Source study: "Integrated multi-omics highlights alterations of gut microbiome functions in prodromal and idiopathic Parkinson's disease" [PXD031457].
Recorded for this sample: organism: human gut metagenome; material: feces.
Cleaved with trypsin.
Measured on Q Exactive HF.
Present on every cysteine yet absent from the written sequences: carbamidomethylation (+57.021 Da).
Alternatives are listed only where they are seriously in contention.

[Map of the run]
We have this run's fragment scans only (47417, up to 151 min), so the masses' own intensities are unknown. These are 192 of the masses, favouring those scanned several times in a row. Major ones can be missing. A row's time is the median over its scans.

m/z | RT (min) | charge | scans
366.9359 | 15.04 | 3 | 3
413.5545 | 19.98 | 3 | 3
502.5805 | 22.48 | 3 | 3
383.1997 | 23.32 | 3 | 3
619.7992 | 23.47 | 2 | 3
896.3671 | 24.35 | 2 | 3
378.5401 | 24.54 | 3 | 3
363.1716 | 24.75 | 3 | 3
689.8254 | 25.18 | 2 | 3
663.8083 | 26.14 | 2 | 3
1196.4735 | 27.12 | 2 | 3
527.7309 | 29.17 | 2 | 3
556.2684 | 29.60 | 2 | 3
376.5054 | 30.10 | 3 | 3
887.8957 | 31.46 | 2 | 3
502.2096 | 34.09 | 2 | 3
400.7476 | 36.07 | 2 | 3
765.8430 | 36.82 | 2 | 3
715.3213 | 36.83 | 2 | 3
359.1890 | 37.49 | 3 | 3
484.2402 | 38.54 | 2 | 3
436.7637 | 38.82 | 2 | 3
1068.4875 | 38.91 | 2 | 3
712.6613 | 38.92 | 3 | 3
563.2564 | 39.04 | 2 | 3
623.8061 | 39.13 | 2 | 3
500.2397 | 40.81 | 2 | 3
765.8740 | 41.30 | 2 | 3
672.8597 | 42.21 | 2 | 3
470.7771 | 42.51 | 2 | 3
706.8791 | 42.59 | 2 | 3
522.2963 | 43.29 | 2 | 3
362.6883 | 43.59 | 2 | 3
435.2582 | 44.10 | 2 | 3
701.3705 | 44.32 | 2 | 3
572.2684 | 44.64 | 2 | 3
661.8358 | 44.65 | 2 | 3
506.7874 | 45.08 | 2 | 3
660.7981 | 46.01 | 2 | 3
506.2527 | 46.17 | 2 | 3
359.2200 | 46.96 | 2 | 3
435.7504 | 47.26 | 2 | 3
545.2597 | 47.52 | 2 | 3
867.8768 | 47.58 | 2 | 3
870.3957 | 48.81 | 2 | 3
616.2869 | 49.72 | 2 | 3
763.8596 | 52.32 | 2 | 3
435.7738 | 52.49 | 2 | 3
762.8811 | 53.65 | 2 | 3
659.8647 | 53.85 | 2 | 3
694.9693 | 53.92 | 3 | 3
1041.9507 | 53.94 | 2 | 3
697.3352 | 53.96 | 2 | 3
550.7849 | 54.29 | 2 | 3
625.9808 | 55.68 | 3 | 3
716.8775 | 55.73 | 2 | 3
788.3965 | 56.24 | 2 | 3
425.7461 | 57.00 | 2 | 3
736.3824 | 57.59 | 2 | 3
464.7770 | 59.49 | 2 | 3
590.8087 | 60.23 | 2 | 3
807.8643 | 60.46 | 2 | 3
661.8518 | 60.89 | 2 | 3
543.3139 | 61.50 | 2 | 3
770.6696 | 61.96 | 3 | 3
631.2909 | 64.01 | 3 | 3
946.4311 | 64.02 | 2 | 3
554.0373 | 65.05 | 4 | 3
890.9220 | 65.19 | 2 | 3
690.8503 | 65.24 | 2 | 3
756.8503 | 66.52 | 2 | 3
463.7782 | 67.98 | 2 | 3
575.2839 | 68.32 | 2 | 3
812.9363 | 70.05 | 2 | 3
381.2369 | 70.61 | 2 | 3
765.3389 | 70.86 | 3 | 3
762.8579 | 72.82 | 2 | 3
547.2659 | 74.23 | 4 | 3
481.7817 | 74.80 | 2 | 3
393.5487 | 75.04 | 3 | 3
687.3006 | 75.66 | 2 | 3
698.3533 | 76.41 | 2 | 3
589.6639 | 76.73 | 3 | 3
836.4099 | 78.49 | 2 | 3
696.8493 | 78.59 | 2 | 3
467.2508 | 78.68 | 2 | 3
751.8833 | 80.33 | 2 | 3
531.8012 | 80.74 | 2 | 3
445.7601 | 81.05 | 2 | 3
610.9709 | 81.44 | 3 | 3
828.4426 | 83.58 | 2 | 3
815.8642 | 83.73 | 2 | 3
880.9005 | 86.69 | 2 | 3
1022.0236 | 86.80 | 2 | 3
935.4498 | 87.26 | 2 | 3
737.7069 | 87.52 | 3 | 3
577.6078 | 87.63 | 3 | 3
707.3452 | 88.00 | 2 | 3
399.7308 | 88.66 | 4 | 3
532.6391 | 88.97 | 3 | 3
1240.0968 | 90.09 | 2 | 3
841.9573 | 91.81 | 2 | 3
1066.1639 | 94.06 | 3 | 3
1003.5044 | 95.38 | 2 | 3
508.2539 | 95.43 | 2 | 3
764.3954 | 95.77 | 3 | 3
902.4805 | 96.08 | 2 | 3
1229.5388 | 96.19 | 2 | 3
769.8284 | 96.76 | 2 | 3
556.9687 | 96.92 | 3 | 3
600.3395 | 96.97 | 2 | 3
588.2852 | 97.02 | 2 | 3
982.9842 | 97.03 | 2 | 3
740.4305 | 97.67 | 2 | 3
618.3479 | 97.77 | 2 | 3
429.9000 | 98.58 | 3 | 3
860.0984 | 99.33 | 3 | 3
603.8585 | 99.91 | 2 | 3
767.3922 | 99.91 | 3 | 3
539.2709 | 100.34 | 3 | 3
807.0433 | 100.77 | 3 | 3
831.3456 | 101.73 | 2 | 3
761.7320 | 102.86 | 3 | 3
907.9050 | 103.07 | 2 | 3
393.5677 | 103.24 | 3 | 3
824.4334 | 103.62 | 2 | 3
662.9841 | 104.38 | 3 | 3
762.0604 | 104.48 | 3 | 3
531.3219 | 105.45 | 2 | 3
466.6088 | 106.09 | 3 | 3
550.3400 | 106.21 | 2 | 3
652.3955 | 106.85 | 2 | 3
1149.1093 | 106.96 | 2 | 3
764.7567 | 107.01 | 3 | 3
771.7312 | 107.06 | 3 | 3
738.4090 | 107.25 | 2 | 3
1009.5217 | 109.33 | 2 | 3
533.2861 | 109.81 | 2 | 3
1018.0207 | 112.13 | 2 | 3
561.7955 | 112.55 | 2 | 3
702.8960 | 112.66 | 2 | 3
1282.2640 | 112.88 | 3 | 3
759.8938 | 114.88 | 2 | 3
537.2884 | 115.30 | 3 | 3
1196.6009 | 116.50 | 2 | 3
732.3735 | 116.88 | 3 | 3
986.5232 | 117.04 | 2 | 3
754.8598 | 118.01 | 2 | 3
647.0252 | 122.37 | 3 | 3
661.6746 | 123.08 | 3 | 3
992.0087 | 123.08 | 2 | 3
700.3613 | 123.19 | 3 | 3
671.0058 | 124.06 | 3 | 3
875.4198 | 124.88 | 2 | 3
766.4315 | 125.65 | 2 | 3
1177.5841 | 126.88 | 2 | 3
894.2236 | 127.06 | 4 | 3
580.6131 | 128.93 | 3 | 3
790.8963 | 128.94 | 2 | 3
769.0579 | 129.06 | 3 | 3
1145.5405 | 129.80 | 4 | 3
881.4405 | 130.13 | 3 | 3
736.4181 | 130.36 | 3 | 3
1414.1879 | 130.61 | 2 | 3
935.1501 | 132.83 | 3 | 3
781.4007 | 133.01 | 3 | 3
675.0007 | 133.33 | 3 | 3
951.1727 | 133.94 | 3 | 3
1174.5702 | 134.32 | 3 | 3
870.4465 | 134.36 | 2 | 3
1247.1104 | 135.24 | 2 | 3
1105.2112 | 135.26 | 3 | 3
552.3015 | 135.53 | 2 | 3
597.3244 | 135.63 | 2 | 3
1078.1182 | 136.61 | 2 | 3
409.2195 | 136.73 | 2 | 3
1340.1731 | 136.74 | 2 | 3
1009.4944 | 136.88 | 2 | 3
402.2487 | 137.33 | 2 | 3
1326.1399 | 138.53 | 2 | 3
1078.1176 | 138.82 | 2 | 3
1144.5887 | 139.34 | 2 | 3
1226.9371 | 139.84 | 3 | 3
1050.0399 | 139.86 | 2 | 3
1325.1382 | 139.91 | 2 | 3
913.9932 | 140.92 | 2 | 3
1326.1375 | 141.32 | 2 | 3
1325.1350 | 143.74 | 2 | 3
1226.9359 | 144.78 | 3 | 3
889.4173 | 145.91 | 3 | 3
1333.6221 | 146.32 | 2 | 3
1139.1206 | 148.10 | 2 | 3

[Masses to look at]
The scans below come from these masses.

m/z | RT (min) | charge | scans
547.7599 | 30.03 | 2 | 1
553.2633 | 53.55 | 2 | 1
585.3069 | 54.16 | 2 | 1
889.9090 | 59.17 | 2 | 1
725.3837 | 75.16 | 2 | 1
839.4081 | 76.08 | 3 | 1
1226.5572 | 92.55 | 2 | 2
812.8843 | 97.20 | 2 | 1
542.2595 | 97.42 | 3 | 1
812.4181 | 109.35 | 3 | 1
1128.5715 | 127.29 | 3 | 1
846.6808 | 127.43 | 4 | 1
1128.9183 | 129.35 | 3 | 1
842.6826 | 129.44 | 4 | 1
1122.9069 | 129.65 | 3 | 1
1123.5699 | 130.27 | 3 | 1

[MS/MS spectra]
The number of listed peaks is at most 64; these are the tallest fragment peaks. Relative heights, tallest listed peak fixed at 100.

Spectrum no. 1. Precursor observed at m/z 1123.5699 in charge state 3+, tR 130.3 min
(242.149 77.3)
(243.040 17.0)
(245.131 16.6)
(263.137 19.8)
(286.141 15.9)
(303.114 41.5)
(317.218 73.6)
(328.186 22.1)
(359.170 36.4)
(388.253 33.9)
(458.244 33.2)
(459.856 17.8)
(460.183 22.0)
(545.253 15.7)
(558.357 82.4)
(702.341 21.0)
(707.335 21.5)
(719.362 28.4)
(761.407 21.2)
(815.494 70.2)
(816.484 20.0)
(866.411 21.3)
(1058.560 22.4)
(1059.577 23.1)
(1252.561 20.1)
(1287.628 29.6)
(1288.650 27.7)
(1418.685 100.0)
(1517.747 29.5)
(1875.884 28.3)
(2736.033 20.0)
Labelled peaks: 317.218 y(3) +GLK, 388.253 y(4) +A, 558.357 y(6) +GL, 815.494 y(9) +GSL, 1418.685 y(14), 1517.747 y(15) +V, 242.149 b(3) +AVA, 719.362 b(7), 702.341 b(7)-NH3, 328.186 internal IVD, 359.170 internal PNF, 460.183 internal VMDN
Top candidate: AVAVTNYIVDLFAN(+0.98)PNFVMDNNEGSLGLAGLK as its M+1 isotope (possible, 45%) / AVAVTNYIVDLFANPN(+0.98)FVMDNNEGSLGLAGLK as its M+1 isotope (possible, 40%)

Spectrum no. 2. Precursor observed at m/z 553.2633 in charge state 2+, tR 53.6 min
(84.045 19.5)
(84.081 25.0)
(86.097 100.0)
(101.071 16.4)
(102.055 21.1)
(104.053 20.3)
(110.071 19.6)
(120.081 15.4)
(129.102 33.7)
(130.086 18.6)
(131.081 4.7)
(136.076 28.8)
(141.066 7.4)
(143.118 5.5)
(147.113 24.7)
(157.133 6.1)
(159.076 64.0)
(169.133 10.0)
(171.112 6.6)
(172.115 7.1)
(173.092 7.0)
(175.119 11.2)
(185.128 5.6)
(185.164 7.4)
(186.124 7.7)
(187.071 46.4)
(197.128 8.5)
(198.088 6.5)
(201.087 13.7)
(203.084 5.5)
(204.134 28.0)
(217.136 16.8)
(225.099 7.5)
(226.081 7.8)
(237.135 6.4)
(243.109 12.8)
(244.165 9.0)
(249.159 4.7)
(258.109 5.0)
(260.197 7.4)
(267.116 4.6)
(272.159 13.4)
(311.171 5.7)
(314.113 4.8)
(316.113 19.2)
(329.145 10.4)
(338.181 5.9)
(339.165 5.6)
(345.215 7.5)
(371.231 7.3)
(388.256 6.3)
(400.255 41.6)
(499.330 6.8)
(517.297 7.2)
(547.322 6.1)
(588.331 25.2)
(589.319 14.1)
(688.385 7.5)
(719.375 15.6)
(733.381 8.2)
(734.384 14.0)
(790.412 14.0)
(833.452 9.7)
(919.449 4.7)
Labelled peaks: 147.113 y(1) +K, 260.197 y(2) +L, 388.256 y(3) +Q, 517.297 y(4) +E, 588.331 y(5) +A, 719.375 y(6) +M, 790.412 y(7) +A, 919.449 y(8) +E, 187.071 b(2) +DA, 316.113 b(3) +E, 129.102 y(1)-H2O, 130.086 y(1)-NH3, 371.231 y(3)-NH3, 159.076 a(2), 173.092 internal AE-CO, 201.087 internal AE, 203.084 internal AM, 258.109 internal EQ, 329.145 internal AEQ, 84.045 immonium E-H2O, 84.081 immonium K-NH3, 86.097 immonium L/I, 101.071 immonium Q, 102.055 immonium E, 104.053 immonium M
Top candidate: DAEAMAEQLK (confident, 99%)

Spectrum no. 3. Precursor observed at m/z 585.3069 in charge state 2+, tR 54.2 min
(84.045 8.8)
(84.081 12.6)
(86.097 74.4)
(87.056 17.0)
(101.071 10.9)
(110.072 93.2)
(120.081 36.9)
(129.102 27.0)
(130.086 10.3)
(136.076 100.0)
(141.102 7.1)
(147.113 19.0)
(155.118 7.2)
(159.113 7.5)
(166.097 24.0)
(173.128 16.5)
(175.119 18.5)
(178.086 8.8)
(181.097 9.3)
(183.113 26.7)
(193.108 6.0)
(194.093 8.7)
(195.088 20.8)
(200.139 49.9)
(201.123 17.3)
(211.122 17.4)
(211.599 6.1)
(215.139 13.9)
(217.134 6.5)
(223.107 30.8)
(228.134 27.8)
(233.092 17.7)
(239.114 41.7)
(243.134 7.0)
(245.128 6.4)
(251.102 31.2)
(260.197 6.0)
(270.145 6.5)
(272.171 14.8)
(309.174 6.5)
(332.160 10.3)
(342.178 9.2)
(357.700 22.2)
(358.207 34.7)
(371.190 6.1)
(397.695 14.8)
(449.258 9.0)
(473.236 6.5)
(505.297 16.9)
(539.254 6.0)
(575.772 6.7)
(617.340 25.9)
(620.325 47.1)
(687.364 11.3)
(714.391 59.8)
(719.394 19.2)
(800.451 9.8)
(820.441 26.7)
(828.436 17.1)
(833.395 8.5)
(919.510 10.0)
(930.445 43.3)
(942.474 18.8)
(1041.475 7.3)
Labelled peaks: 147.113 y(1) +K, 260.197 y(2) +L, 505.297 y(5) +GST, 620.325 y(6) +N(+0.98), 719.394 y(7) +V, 820.441 y(8) +T, 919.510 y(9) +V, 251.102 b(2) +YS, 129.102 y(1)-H2O, 130.086 y(1)-NH3, 233.092 b(2)-H2O, 332.160 b(3)-H2O, 223.107 a(2), 84.081 immonium K-NH3, 86.097 immonium L/I, 136.076 immonium Y
Top candidate: YSVTVN(+0.98)GSTLK (confident, 98%)

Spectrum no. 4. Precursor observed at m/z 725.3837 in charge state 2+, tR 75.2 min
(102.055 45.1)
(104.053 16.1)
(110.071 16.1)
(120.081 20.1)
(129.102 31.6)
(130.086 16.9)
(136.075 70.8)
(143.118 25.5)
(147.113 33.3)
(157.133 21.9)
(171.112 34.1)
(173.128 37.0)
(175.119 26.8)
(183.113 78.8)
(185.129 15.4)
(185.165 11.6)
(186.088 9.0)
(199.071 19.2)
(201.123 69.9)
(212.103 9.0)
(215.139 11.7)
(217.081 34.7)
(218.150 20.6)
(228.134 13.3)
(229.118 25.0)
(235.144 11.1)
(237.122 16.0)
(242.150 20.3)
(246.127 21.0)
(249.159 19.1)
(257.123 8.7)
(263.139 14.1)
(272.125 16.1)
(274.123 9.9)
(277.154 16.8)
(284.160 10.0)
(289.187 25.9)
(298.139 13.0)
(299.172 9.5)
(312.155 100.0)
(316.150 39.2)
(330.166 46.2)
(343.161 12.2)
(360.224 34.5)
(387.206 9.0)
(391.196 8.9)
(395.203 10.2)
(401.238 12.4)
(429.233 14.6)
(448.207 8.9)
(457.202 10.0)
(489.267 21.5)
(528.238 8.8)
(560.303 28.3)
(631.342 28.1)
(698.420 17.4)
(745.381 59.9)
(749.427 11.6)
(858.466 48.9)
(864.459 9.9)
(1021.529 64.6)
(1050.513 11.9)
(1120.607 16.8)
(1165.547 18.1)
Labelled peaks: 147.113 y(1) +K, 218.150 y(2) +A, 289.187 y(3) +A, 360.224 y(4) +A, 489.267 y(5) +E, 560.303 y(6) +A, 631.342 y(7) +A, 745.381 y(8) +N, 858.466 y(9) +L, 1021.529 y(10) +Y, 1120.607 y(11) +V, 201.123 b(2) +LS, 330.166 b(3) +E, 429.233 b(4) +V, 129.102 y(1)-H2O, 130.086 y(1)-NH3, 183.113 b(2)-H2O, 312.155 b(3)-H2O, 173.128 a(2), 401.238 a(4), 186.088 internal NA, 199.071 internal SE-H2O, 217.081 internal SE, 228.134 internal LN, 229.118 internal EV, 235.144 internal VY-CO, 249.159 internal YL-CO, 257.123 internal NAA, 263.139 internal VY, 272.125 internal AAE, 277.154 internal YL, 298.139 internal SEV-H2O, 299.172 internal LNA, 316.150 internal SEV, 343.161 internal AAEA, 391.196 internal YLN, 102.055 immonium E, 136.075 immonium Y
Top candidate: LSEVYLNAAEAAAK (confident, 99%)

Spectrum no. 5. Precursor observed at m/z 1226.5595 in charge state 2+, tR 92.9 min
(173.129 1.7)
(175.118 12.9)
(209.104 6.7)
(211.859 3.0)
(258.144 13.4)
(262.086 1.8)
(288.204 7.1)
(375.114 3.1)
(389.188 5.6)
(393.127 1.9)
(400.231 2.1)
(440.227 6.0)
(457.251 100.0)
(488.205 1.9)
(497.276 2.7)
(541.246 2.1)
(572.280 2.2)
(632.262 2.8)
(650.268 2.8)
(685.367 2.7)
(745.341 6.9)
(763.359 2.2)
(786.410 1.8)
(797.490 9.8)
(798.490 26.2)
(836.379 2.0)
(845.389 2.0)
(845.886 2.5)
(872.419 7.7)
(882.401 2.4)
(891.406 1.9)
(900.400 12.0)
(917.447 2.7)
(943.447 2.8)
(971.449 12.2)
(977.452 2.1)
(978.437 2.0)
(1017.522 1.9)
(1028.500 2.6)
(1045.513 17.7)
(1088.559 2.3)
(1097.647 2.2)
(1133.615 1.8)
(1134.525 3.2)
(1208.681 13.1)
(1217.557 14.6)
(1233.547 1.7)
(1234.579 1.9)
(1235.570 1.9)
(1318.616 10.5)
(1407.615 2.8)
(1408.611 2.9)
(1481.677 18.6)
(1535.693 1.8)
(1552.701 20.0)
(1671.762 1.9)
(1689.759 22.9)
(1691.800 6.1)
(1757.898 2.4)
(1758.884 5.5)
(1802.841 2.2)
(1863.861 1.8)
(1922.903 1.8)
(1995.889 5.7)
Labelled peaks: 175.118 y(1) +R, 400.231 y(3) +PQ, 457.251 y(4) +G, 572.280 y(5) +D, 685.367 y(6) +L, 786.410 y(7) +T, 917.447 y(8) +M, 1045.513 y(9) +Q, 1217.557 y(11) +GD, 1318.616 y(12) +T, 1481.677 y(13) +Y, 1552.701 y(14) +A, 1689.759 y(15) +H, 845.389 y(15)^2, 1802.841 y(16) +I, 258.144 b(3) +SGI, 389.188 b(4) +M, 650.268 b(6) +CT, 763.359 b(7) +I, 900.400 b(8) +H, 971.449 b(9) +A, 1134.525 b(10) +Y, 1235.570 b(11) +T, 1407.615 b(13) +GD, 1995.889 b(18), 440.227 y(4)-NH3, 1028.500 y(9)-NH3, 1535.693 y(14)-NH3, 1671.762 y(15)-H2O, 836.379 y(15)-H2O^2, 943.447 y(17)-H2O^2, 632.262 b(6)-H2O, 745.341 b(7)-H2O, 882.401 b(8)-H2O, 872.419 a(8), 209.104 internal HA, 262.086 internal CT, 375.114 internal MCT-H2O, 393.127 internal MCT, 845.886 y(15)^2 M+1, 1408.611 b(13) M+1
Top candidate: SGIMCTIHAYTGDQMTLDGPQR (confident, 99%)

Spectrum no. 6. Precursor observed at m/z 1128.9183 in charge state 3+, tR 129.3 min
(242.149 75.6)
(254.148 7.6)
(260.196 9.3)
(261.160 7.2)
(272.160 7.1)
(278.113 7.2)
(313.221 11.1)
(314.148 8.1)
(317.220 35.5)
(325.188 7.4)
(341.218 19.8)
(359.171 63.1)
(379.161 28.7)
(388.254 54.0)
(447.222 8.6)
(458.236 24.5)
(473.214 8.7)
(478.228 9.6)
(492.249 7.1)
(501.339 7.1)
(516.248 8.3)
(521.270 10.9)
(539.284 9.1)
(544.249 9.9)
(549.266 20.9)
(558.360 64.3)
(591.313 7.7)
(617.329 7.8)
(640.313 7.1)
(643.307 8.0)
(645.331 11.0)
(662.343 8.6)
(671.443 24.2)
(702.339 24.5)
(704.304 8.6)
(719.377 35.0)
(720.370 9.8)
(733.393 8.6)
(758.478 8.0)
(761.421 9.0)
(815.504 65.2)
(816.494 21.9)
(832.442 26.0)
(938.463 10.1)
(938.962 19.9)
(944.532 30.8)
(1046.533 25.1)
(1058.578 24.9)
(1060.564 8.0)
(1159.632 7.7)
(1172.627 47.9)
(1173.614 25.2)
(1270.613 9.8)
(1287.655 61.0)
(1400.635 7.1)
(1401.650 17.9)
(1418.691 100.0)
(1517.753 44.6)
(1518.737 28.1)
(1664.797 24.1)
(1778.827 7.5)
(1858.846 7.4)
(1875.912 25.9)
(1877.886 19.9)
Labelled peaks: 260.196 y(2) +LK, 317.220 y(3) +G, 388.254 y(4) +A, 501.339 y(5) +L, 558.360 y(6) +G, 671.443 y(7) +L, 758.478 y(8) +S, 815.504 y(9) +G, 944.532 y(10) +E, 1058.578 y(11) +N, 1172.627 y(12) +N, 1287.655 y(13) +D, 1418.691 y(14) +M, 1517.753 y(15) +V, 242.149 b(3) +AVA, 341.218 b(4) +V, 719.377 b(7) +TNY, 832.442 b(8) +I, 1046.533 b(10) +VD, 1159.632 b(11) +L, 1270.613 y(13)-NH3, 1401.650 y(14)-NH3, 539.284 b(6)-NH3, 702.339 b(7)-NH3, 313.221 a(4), 254.148 internal AVT-H2O, 261.160 internal LF, 272.160 internal AVT, 278.113 internal NY, 379.161 internal TNY, 447.222 internal DLFA, 478.228 internal VTNY
Top candidate: AVAVTNYIVDLFANP(+15.99)NFVMDNNEGSLGLAGLK as its M+2 isotope (probable, 90%)

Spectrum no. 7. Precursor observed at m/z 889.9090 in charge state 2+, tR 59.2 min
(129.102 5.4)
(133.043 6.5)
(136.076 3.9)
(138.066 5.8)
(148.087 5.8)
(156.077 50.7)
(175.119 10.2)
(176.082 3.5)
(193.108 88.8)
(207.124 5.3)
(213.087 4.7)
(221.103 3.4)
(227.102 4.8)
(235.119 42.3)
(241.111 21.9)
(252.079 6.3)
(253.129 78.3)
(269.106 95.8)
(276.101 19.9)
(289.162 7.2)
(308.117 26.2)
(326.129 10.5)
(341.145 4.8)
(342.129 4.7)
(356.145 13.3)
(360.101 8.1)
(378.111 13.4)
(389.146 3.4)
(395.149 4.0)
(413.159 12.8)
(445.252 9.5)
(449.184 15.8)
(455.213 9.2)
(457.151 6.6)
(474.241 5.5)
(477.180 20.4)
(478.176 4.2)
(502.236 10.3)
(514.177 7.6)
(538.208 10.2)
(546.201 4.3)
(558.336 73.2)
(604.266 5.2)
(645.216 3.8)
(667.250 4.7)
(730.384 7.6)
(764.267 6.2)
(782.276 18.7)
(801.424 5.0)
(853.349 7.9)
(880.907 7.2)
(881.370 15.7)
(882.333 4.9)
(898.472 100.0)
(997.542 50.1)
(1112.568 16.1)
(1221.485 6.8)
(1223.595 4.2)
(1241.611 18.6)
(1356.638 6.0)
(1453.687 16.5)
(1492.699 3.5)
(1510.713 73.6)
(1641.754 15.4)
Labelled peaks: 175.119 y(1) +R, 289.162 y(3) +GG, 445.252 y(5) +GV, 558.336 y(6) +I, 730.384 y(8) +GD, 801.424 y(9) +A, 898.472 y(10) +P, 997.542 y(11) +V, 1112.568 y(12) +D, 1241.611 y(13) +E, 1356.638 y(14) +D, 1453.687 y(15) +P, 1510.713 y(16) +G, 1641.754 y(17) +M, 269.106 b(2) +HM, 326.129 b(3) +G, 538.208 b(5) +PD, 667.250 b(6) +E, 782.276 b(7) +D, 1221.485 b(12), 1223.595 y(13)-H2O, 1492.699 y(16)-H2O, 308.117 b(3)-H2O, 764.267 b(7)-H2O, 241.111 a(2), 880.907 precursor-H2O^2, 213.087 internal PD, 341.145 internal PAGD, 342.129 internal PDE, 360.101 internal DED
Top candidate: HMGPDEDVPAGDIGVGGR (confident, 99%)

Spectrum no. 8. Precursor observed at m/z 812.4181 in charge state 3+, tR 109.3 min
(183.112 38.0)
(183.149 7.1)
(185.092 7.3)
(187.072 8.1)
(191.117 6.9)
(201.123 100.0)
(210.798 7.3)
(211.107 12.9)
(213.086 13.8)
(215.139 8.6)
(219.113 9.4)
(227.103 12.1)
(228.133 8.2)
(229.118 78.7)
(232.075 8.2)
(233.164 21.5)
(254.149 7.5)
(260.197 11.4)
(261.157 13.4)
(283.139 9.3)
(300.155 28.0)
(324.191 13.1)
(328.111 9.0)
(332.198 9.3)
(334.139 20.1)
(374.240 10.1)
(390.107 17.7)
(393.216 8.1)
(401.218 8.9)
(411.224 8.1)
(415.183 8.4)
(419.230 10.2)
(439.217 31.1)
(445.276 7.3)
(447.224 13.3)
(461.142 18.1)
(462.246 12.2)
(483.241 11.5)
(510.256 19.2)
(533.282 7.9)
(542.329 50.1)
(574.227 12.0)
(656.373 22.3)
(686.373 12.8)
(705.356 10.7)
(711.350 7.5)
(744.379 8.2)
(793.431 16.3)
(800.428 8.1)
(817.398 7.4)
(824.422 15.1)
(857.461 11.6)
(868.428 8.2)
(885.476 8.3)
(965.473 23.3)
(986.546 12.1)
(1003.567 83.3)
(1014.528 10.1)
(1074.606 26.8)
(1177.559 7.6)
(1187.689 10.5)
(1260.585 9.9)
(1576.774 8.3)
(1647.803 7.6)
Labelled peaks: 260.197 y(2) +LK, 374.240 y(3) +N, 445.276 y(4) +A, 542.329 y(5) +P, 656.373 y(6) +N, 793.431 y(7) +H, 1003.567 y(9) +PL, 1074.606 y(10) +A, 1187.689 y(11) +L, 824.422 y(15)^2, 229.118 b(2) +EV, 986.546 y(9)-NH3, 211.107 b(2)-H2O, 324.191 b(3)-H2O, 439.217 b(4)-H2O, 510.256 b(5)-H2O, 201.123 a(2), 187.072 internal DA, 191.117 internal AF-CO, 219.113 internal AF, 228.133 internal NL, 232.075 internal AC, 233.164 internal FI-CO, 261.157 internal FI, 283.139 internal NPA, 300.155 internal LDA, 332.198 internal AFI, 334.139 internal DAF, 390.107 internal CND, 447.224 internal LDAF, 461.142 internal ACND, 462.246 internal PLHN
Top candidate: EVLDAFIACNDLAPLHNPANLK (confident, 98%)

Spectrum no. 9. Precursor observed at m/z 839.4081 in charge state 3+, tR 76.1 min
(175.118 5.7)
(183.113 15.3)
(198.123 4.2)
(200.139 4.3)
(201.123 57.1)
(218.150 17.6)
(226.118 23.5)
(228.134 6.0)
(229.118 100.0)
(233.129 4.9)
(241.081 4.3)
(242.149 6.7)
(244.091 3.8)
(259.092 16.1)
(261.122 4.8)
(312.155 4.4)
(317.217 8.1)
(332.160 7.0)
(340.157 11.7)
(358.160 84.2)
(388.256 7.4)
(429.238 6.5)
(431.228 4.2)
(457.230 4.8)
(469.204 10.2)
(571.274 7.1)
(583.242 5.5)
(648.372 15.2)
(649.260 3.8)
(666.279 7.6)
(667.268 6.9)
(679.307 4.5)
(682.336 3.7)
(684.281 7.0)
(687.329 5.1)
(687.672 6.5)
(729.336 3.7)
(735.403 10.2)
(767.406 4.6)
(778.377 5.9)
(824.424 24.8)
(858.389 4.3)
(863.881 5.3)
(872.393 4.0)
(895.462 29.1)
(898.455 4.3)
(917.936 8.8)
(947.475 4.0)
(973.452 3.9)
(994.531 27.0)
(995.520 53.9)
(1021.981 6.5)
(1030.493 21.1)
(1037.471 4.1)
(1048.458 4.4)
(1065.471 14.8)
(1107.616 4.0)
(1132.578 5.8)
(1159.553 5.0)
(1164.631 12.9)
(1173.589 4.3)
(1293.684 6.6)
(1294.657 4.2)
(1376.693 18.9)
Labelled peaks: 218.150 y(2) +AK, 317.217 y(3) +V, 388.256 y(4) +A, 648.372 y(6) +PY, 735.403 y(7) +S, 898.455 y(8) +Y, 995.520 y(9) +P, 1132.578 y(10) +H, 1376.693 y(12) +PF, 917.936 y(16)^2, 1030.493 y(18)^2 +PQ, 229.118 b(2) +VE, 358.160 b(3) +E, 457.230 b(4) +V, 682.336 b(6) +PQ, 200.139 y(2)-H2O, 973.452 y(17)-NH3^2, 1021.981 y(18)-NH3^2, 778.377 b(7)-H2O, 201.123 a(2), 198.123 internal PQ-CO, 226.118 internal PQ, 233.129 internal PY-CO, 241.081 internal EE-H2O, 242.149 internal AVA, 244.091 internal NE, 259.092 internal EE, 261.122 internal PY, 332.160 internal PYA, 431.228 internal PYAV, 469.204 internal PQNE, 583.242 internal PQNEN, 679.307 internal PYSPYA, 729.336 internal PFHPYS
Top candidate: VEEVPQNENTPFHPYSPYAVAK (confident, 99%)
Further peaks fit a co-eluting peptide: AAIEEGIVAGGGTTYIR [z=2] - 175.118 y(1), 571.274 b(6), 767.406 y(7), 824.424 y(8), 895.462 y(9), 994.531 y(10), 1107.616 y(11), 1164.631 y(12), 1293.684 y(13)

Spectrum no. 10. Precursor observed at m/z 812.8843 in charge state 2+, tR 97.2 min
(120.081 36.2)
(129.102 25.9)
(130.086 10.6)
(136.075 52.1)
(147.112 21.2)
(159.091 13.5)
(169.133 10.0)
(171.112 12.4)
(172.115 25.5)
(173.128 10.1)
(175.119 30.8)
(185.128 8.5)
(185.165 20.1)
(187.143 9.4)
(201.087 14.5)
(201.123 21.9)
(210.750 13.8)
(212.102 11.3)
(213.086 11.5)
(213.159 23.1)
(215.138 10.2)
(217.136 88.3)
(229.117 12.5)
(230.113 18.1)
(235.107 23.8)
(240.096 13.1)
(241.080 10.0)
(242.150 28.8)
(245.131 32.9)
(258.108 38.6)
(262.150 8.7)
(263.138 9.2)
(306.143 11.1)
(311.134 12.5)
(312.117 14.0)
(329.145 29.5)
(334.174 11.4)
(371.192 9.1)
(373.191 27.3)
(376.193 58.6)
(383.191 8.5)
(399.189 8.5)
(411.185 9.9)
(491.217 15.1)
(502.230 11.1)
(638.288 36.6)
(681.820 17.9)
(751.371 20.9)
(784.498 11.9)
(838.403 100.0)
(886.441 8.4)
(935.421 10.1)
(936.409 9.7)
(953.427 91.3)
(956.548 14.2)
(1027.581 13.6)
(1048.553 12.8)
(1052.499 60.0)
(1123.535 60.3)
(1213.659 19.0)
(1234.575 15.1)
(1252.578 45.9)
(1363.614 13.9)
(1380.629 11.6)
Labelled peaks: 175.119 y(1) +R, 262.150 y(2) +S, 376.193 y(3) +N, 491.217 y(4) +D, 638.288 y(5) +F, 751.371 y(6) +L, 838.403 y(7) +S, 953.427 y(8) +D, 1052.499 y(9) +V, 1123.535 y(10) +A, 1252.578 y(11) +E, 1380.629 y(12) +Q, 245.131 b(2) +ML, 373.191 b(3) +Q, 502.230 b(4) +E, 1363.614 b(12), 935.421 y(8)-H2O, 936.409 y(8)-NH3, 1234.575 y(11)-H2O, 681.820 y(12)-H2O^2, 217.136 a(2), 171.112 internal AV, 173.128 internal SL-CO, 201.087 internal EA, 201.123 internal SL, 230.113 internal QE-CO, 240.096 internal QE-H2O, 242.150 internal LQ, 258.108 internal QE, 311.134 internal QEA-H2O, 329.145 internal QEA, 371.192 internal LQE, 120.081 immonium F
Top candidate: MLQEAVDSLFDNSR (confident, 99%)

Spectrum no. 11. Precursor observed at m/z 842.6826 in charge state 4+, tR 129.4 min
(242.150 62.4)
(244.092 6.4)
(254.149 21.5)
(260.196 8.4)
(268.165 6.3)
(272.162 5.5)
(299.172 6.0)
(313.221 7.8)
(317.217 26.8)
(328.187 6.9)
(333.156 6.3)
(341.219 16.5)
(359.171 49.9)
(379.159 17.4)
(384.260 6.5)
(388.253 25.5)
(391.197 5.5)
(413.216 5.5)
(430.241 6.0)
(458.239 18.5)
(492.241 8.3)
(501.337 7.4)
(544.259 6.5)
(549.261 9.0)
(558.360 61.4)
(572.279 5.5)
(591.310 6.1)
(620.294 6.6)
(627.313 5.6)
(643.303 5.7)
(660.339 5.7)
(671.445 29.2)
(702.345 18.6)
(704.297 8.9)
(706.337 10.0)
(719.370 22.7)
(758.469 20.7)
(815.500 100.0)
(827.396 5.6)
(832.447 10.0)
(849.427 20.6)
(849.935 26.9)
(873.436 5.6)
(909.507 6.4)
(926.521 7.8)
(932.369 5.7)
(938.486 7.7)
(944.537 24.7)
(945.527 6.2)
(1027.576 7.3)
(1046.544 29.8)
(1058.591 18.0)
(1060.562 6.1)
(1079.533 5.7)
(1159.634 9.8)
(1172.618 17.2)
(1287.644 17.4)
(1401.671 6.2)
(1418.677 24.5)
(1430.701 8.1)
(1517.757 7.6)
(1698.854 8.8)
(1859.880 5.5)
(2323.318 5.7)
Labelled peaks: 260.196 y(2) +LK, 317.217 y(3) +G, 388.253 y(4) +A, 501.337 y(5) +L, 558.360 y(6) +G, 671.445 y(7) +L, 758.469 y(8) +S, 815.500 y(9) +G, 944.537 y(10) +E, 1058.591 y(11) +N, 1172.618 y(12) +N, 1287.644 y(13) +D, 1418.677 y(14) +M, 1517.757 y(15) +V, 938.486 y(18)^2 +PNF, 242.150 b(3) +AVA, 341.219 b(4) +V, 719.370 b(7) +TNY, 832.447 b(8) +I, 1046.544 b(10) +VD, 1159.634 b(11) +L, 926.521 y(10)-H2O, 1401.671 y(14)-NH3, 702.345 b(7)-NH3, 313.221 a(4), 244.092 internal NE, 254.149 internal AVT-H2O, 272.162 internal AVT, 299.172 internal GLAG, 328.187 internal IVD, 333.156 internal FAN, 359.171 internal PNF, 379.159 internal TNY, 391.197 internal NYI, 458.239 internal PNFV, 492.241 internal TNYI
Top candidate: AVAVTNYIVDLFANPNFVMDNNEGSLGLAGLK as its M+1 isotope (confident, 98%)

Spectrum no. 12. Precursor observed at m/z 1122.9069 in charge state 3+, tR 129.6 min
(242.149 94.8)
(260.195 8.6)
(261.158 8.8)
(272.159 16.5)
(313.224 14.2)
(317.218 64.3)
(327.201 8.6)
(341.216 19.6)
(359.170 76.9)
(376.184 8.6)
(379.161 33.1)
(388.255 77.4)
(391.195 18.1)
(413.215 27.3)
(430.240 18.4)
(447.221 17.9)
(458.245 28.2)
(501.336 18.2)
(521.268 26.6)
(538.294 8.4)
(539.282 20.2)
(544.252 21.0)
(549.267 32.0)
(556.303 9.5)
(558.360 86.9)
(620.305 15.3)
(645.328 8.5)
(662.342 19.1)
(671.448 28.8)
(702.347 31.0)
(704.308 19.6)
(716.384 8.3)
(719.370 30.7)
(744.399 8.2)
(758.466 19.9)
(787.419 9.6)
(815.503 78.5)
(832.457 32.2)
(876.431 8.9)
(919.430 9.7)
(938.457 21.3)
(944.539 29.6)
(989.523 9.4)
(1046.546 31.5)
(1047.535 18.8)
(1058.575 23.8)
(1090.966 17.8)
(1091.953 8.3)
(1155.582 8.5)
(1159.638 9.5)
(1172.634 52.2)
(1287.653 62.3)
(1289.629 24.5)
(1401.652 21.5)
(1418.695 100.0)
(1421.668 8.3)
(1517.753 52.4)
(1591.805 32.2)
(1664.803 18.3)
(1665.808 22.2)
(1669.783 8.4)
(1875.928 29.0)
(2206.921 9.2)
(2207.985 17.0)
Labelled peaks: 260.195 y(2) +LK, 317.218 y(3) +G, 388.255 y(4) +A, 501.336 y(5) +L, 558.360 y(6) +G, 671.448 y(7) +L, 758.466 y(8) +S, 815.503 y(9) +G, 944.539 y(10) +E, 1058.575 y(11) +N, 1172.634 y(12) +N, 1287.653 y(13) +D, 1418.695 y(14) +M, 1517.753 y(15) +V, 1664.803 y(16) +F, 1875.928 y(18) +PN, 938.457 y(18)^2, 242.149 b(3) +AVA, 341.216 b(4) +V, 556.303 b(6) +TN, 719.370 b(7) +Y, 832.457 b(8) +I, 1046.546 b(10) +VD, 1159.638 b(11) +L, 1155.582 y(12)-NH3, 1401.652 y(14)-NH3, 538.294 b(6)-H2O, 539.282 b(6)-NH3, 702.347 b(7)-NH3, 313.224 a(4), 261.158 internal LF, 272.159 internal AVT, 359.170 internal PNF, 376.184 internal DLF, 379.161 internal TNY, 391.195 internal NYI, 447.221 internal DLFA, 704.308 internal PNFVMD, 1665.808 y(16) M+1
Top candidate: AVAVTNYIVDLFANPNFVMDNNEGSLGLAGLK (confident, 99%)

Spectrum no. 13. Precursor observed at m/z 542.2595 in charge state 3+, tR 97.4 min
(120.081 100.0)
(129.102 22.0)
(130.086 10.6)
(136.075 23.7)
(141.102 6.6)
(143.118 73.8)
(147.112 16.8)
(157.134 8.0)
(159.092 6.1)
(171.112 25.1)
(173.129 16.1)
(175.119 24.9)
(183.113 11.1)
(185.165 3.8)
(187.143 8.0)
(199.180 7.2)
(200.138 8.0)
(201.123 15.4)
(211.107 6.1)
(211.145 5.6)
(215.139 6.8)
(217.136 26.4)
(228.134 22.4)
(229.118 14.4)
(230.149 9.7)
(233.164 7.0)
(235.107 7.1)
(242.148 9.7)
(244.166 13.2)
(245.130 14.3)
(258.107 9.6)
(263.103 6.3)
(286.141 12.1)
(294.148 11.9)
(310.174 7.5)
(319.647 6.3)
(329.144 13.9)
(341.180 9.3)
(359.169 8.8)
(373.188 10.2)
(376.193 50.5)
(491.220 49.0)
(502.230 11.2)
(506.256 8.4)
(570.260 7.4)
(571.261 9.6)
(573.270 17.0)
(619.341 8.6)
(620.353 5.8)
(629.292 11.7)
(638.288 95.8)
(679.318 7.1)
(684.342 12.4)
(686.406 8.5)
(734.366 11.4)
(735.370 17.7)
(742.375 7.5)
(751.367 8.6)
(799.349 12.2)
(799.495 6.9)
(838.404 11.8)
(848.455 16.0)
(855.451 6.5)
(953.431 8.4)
Same neutral mass as scan 10, in a different charge state and at about the same time. Shared peaks include scan 10's b(4), y(1), y(3), y(4), y(5), y(6), y(7) and y(8).
Labelled peaks: 175.119 y(1) +R, 376.193 y(3) +NS, 491.220 y(4) +D, 638.288 y(5) +F, 319.647 y(5)^2, 751.367 y(6) +L, 838.404 y(7) +S, 953.431 y(8) +D, 245.130 b(2) +ML, 373.188 b(3) +Q, 502.230 b(4) +E, 573.270 b(5) +A, 359.169 y(3)-NH3, 217.136 a(2), 143.118 internal AV-CO, 171.112 internal AV, 173.129 internal SL-CO, 183.113 internal SL-H2O, 201.123 internal SL, 235.107 internal FD-CO, 242.148 internal LQ, 258.107 internal QE, 263.103 internal FD, 286.141 internal AVD, 329.144 internal QEA, 120.081 immonium F
Top candidate: MLQEAVDSLFDNSR (confident, 99%)

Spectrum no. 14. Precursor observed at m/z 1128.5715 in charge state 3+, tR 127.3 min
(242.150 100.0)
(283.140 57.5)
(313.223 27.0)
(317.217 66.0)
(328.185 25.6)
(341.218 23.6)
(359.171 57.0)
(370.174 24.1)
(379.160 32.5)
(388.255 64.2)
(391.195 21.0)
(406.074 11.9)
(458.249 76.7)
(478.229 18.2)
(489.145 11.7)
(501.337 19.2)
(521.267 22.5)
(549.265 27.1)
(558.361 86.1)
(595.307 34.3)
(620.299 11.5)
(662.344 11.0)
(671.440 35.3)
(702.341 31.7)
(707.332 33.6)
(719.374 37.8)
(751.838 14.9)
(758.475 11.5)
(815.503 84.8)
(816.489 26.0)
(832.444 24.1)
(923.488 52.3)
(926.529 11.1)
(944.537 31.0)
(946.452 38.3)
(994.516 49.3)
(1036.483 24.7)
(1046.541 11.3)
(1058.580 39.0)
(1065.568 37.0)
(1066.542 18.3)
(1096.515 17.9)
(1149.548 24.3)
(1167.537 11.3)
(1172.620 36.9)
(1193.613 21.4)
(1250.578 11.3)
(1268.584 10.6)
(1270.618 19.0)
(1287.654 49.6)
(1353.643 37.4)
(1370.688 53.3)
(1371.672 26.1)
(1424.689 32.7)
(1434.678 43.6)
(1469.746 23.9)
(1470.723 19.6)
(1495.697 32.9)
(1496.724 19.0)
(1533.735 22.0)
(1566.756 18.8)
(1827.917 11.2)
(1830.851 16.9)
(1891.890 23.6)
Labelled peaks: 317.217 y(3) +GLK, 388.255 y(4) +A, 501.337 y(5) +L, 558.361 y(6) +G, 671.440 y(7) +L, 758.475 y(8) +S, 815.503 y(9) +G, 944.537 y(10) +E, 1058.580 y(11) +N, 1172.620 y(12) +N, 1287.654 y(13) +D, 1434.678 y(14) +M(+15.99), 1533.735 y(15) +V, 1891.890 y(18) +PNF, 946.452 y(18)^2, 242.150 b(3) +AVA, 341.218 b(4) +V, 719.374 b(7) +TNY, 832.444 b(8) +I, 1046.541 b(10) +VD, 926.529 y(10)-H2O, 1270.618 y(13)-NH3, 1370.688 y(14)-CH4SO, 1469.746 y(15)-CH4SO, 1827.917 y(18)-CH4SO, 702.341 b(7)-NH3, 313.223 a(4), 283.140 internal ANP, 328.185 internal IVD, 359.171 internal PNF, 379.160 internal TNY, 391.195 internal NYI, 478.229 internal VTNY
Top candidate: AVAVTNYIVDLFANPNFVM(+15.99)DNNEGSLGLAGLK as its M+1 isotope (probable, 95%)

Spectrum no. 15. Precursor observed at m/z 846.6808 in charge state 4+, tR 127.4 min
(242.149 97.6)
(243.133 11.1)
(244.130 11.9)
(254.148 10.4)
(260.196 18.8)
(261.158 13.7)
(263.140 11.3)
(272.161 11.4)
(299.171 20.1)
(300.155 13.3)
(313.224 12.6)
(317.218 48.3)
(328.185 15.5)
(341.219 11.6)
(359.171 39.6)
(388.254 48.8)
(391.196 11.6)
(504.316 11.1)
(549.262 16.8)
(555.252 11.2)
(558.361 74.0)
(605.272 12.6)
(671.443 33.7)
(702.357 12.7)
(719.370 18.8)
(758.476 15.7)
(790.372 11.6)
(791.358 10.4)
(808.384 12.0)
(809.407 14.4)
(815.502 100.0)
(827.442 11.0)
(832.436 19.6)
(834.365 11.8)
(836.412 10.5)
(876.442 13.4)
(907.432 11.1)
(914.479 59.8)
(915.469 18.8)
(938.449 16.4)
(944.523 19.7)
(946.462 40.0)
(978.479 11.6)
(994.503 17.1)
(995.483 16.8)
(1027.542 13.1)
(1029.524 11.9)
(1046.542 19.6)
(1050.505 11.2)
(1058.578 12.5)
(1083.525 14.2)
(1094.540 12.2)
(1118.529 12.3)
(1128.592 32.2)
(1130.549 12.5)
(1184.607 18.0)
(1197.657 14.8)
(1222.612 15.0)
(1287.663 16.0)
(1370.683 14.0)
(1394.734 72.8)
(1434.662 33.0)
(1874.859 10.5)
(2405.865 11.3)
Labelled peaks: 260.196 y(2) +LK, 317.218 y(3) +G, 388.254 y(4) +A, 558.361 y(6) +GL, 671.443 y(7) +L, 758.476 y(8) +S, 815.502 y(9) +G, 944.523 y(10) +E, 1058.578 y(11) +N, 1287.663 y(13) +DN, 1434.662 y(14) +M(+15.99), 946.462 y(18)^2, 242.149 b(3) +AVA, 341.219 b(4) +V, 719.370 b(7) +TNY, 1046.542 b(10) +IVD, 1370.683 y(14)-CH4SO, 1029.524 b(10)-NH3, 313.224 a(4), 254.148 internal AVT-H2O, 261.158 internal LF, 272.161 internal AVT, 299.171 internal GLAG, 328.185 internal IVD, 359.171 internal PNF, 391.196 internal NYI, 605.272 internal PNFVM(+15.99)
Top candidate: AVAVTNYIVDLFANPNFVM(+15.99)DNNEGSLGLAGLK as its M+1 isotope (probable, 95%)

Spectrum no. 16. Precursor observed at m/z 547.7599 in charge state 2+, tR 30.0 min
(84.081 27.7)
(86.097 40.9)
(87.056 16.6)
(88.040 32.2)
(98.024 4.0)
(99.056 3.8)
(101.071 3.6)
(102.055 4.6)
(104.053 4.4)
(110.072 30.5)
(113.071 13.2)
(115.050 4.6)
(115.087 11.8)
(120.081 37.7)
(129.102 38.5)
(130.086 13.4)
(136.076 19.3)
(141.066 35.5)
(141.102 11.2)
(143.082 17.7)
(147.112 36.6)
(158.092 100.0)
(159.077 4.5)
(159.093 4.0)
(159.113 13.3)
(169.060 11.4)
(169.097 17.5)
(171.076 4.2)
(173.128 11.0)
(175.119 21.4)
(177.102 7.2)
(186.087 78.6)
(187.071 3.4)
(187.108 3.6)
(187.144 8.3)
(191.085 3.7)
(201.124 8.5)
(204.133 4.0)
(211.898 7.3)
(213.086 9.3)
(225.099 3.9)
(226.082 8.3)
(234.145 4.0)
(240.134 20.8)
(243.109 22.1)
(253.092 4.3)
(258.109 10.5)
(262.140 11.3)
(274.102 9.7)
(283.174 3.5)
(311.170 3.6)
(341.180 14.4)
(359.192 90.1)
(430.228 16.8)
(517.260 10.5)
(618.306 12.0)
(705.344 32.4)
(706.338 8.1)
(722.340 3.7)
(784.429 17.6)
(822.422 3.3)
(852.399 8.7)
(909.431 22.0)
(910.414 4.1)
Labelled peaks: 147.112 y(1) +K, 262.140 y(2) +D, 359.192 y(3) +P, 430.228 y(4) +A, 517.260 y(5) +S, 618.306 y(6) +T, 705.344 y(7) +S, 852.399 y(8) +F, 909.431 y(9) +G, 186.087 b(2) +NA, 243.109 b(3) +G, 129.102 y(1)-H2O, 130.086 y(1)-NH3, 341.180 y(3)-H2O, 169.060 b(2)-NH3, 225.099 b(3)-H2O, 226.082 b(3)-NH3, 87.056 a(1), 158.092 a(2), 141.066 internal SA-H2O, 141.102 internal AP-CO, 159.077 internal SA, 169.097 internal AP, 213.086 internal PD, 84.081 immonium K-NH3, 88.040 immonium D, 120.081 immonium F
Top candidate: NAGFSTSAPDK (confident, 99%)

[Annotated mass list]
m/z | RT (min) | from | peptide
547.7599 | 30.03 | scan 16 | NAGFSTSAPDK
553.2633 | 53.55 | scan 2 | DAEAMAEQLK
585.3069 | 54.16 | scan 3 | YSVTVN(+0.98)GSTLK
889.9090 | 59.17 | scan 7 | HMGPDEDVPAGDIGVGGR
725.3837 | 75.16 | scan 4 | LSEVYLNAAEAAAK
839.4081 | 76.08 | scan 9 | VEEVPQNENTPFHPYSPYAVAK
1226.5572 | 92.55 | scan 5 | SGIMCTIHAYTGDQMTLDGPQR
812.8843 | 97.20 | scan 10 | MLQEAVDSLFDNSR
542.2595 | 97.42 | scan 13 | MLQEAVDSLFDNSR
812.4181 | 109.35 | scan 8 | EVLDAFIACNDLAPLHNPANLK
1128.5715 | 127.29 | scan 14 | AVAVTNYIVDLFANPNFVM(+15.99)DNNEGSLGLAGLK as its M+1 isotope
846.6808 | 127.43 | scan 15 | AVAVTNYIVDLFANPNFVM(+15.99)DNNEGSLGLAGLK as its M+1 isotope
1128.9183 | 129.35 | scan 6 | AVAVTNYIVDLFANP(+15.99)NFVMDNNEGSLGLAGLK as its M+2 isotope
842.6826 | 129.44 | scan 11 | AVAVTNYIVDLFANPNFVMDNNEGSLGLAGLK as its M+1 isotope
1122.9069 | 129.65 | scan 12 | AVAVTNYIVDLFANPNFVMDNNEGSLGLAGLK
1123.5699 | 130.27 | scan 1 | AVAVTNYIVDLFAN(+0.98)PNFVMDNNEGSLGLAGLK as its M+1 isotope (uncertain)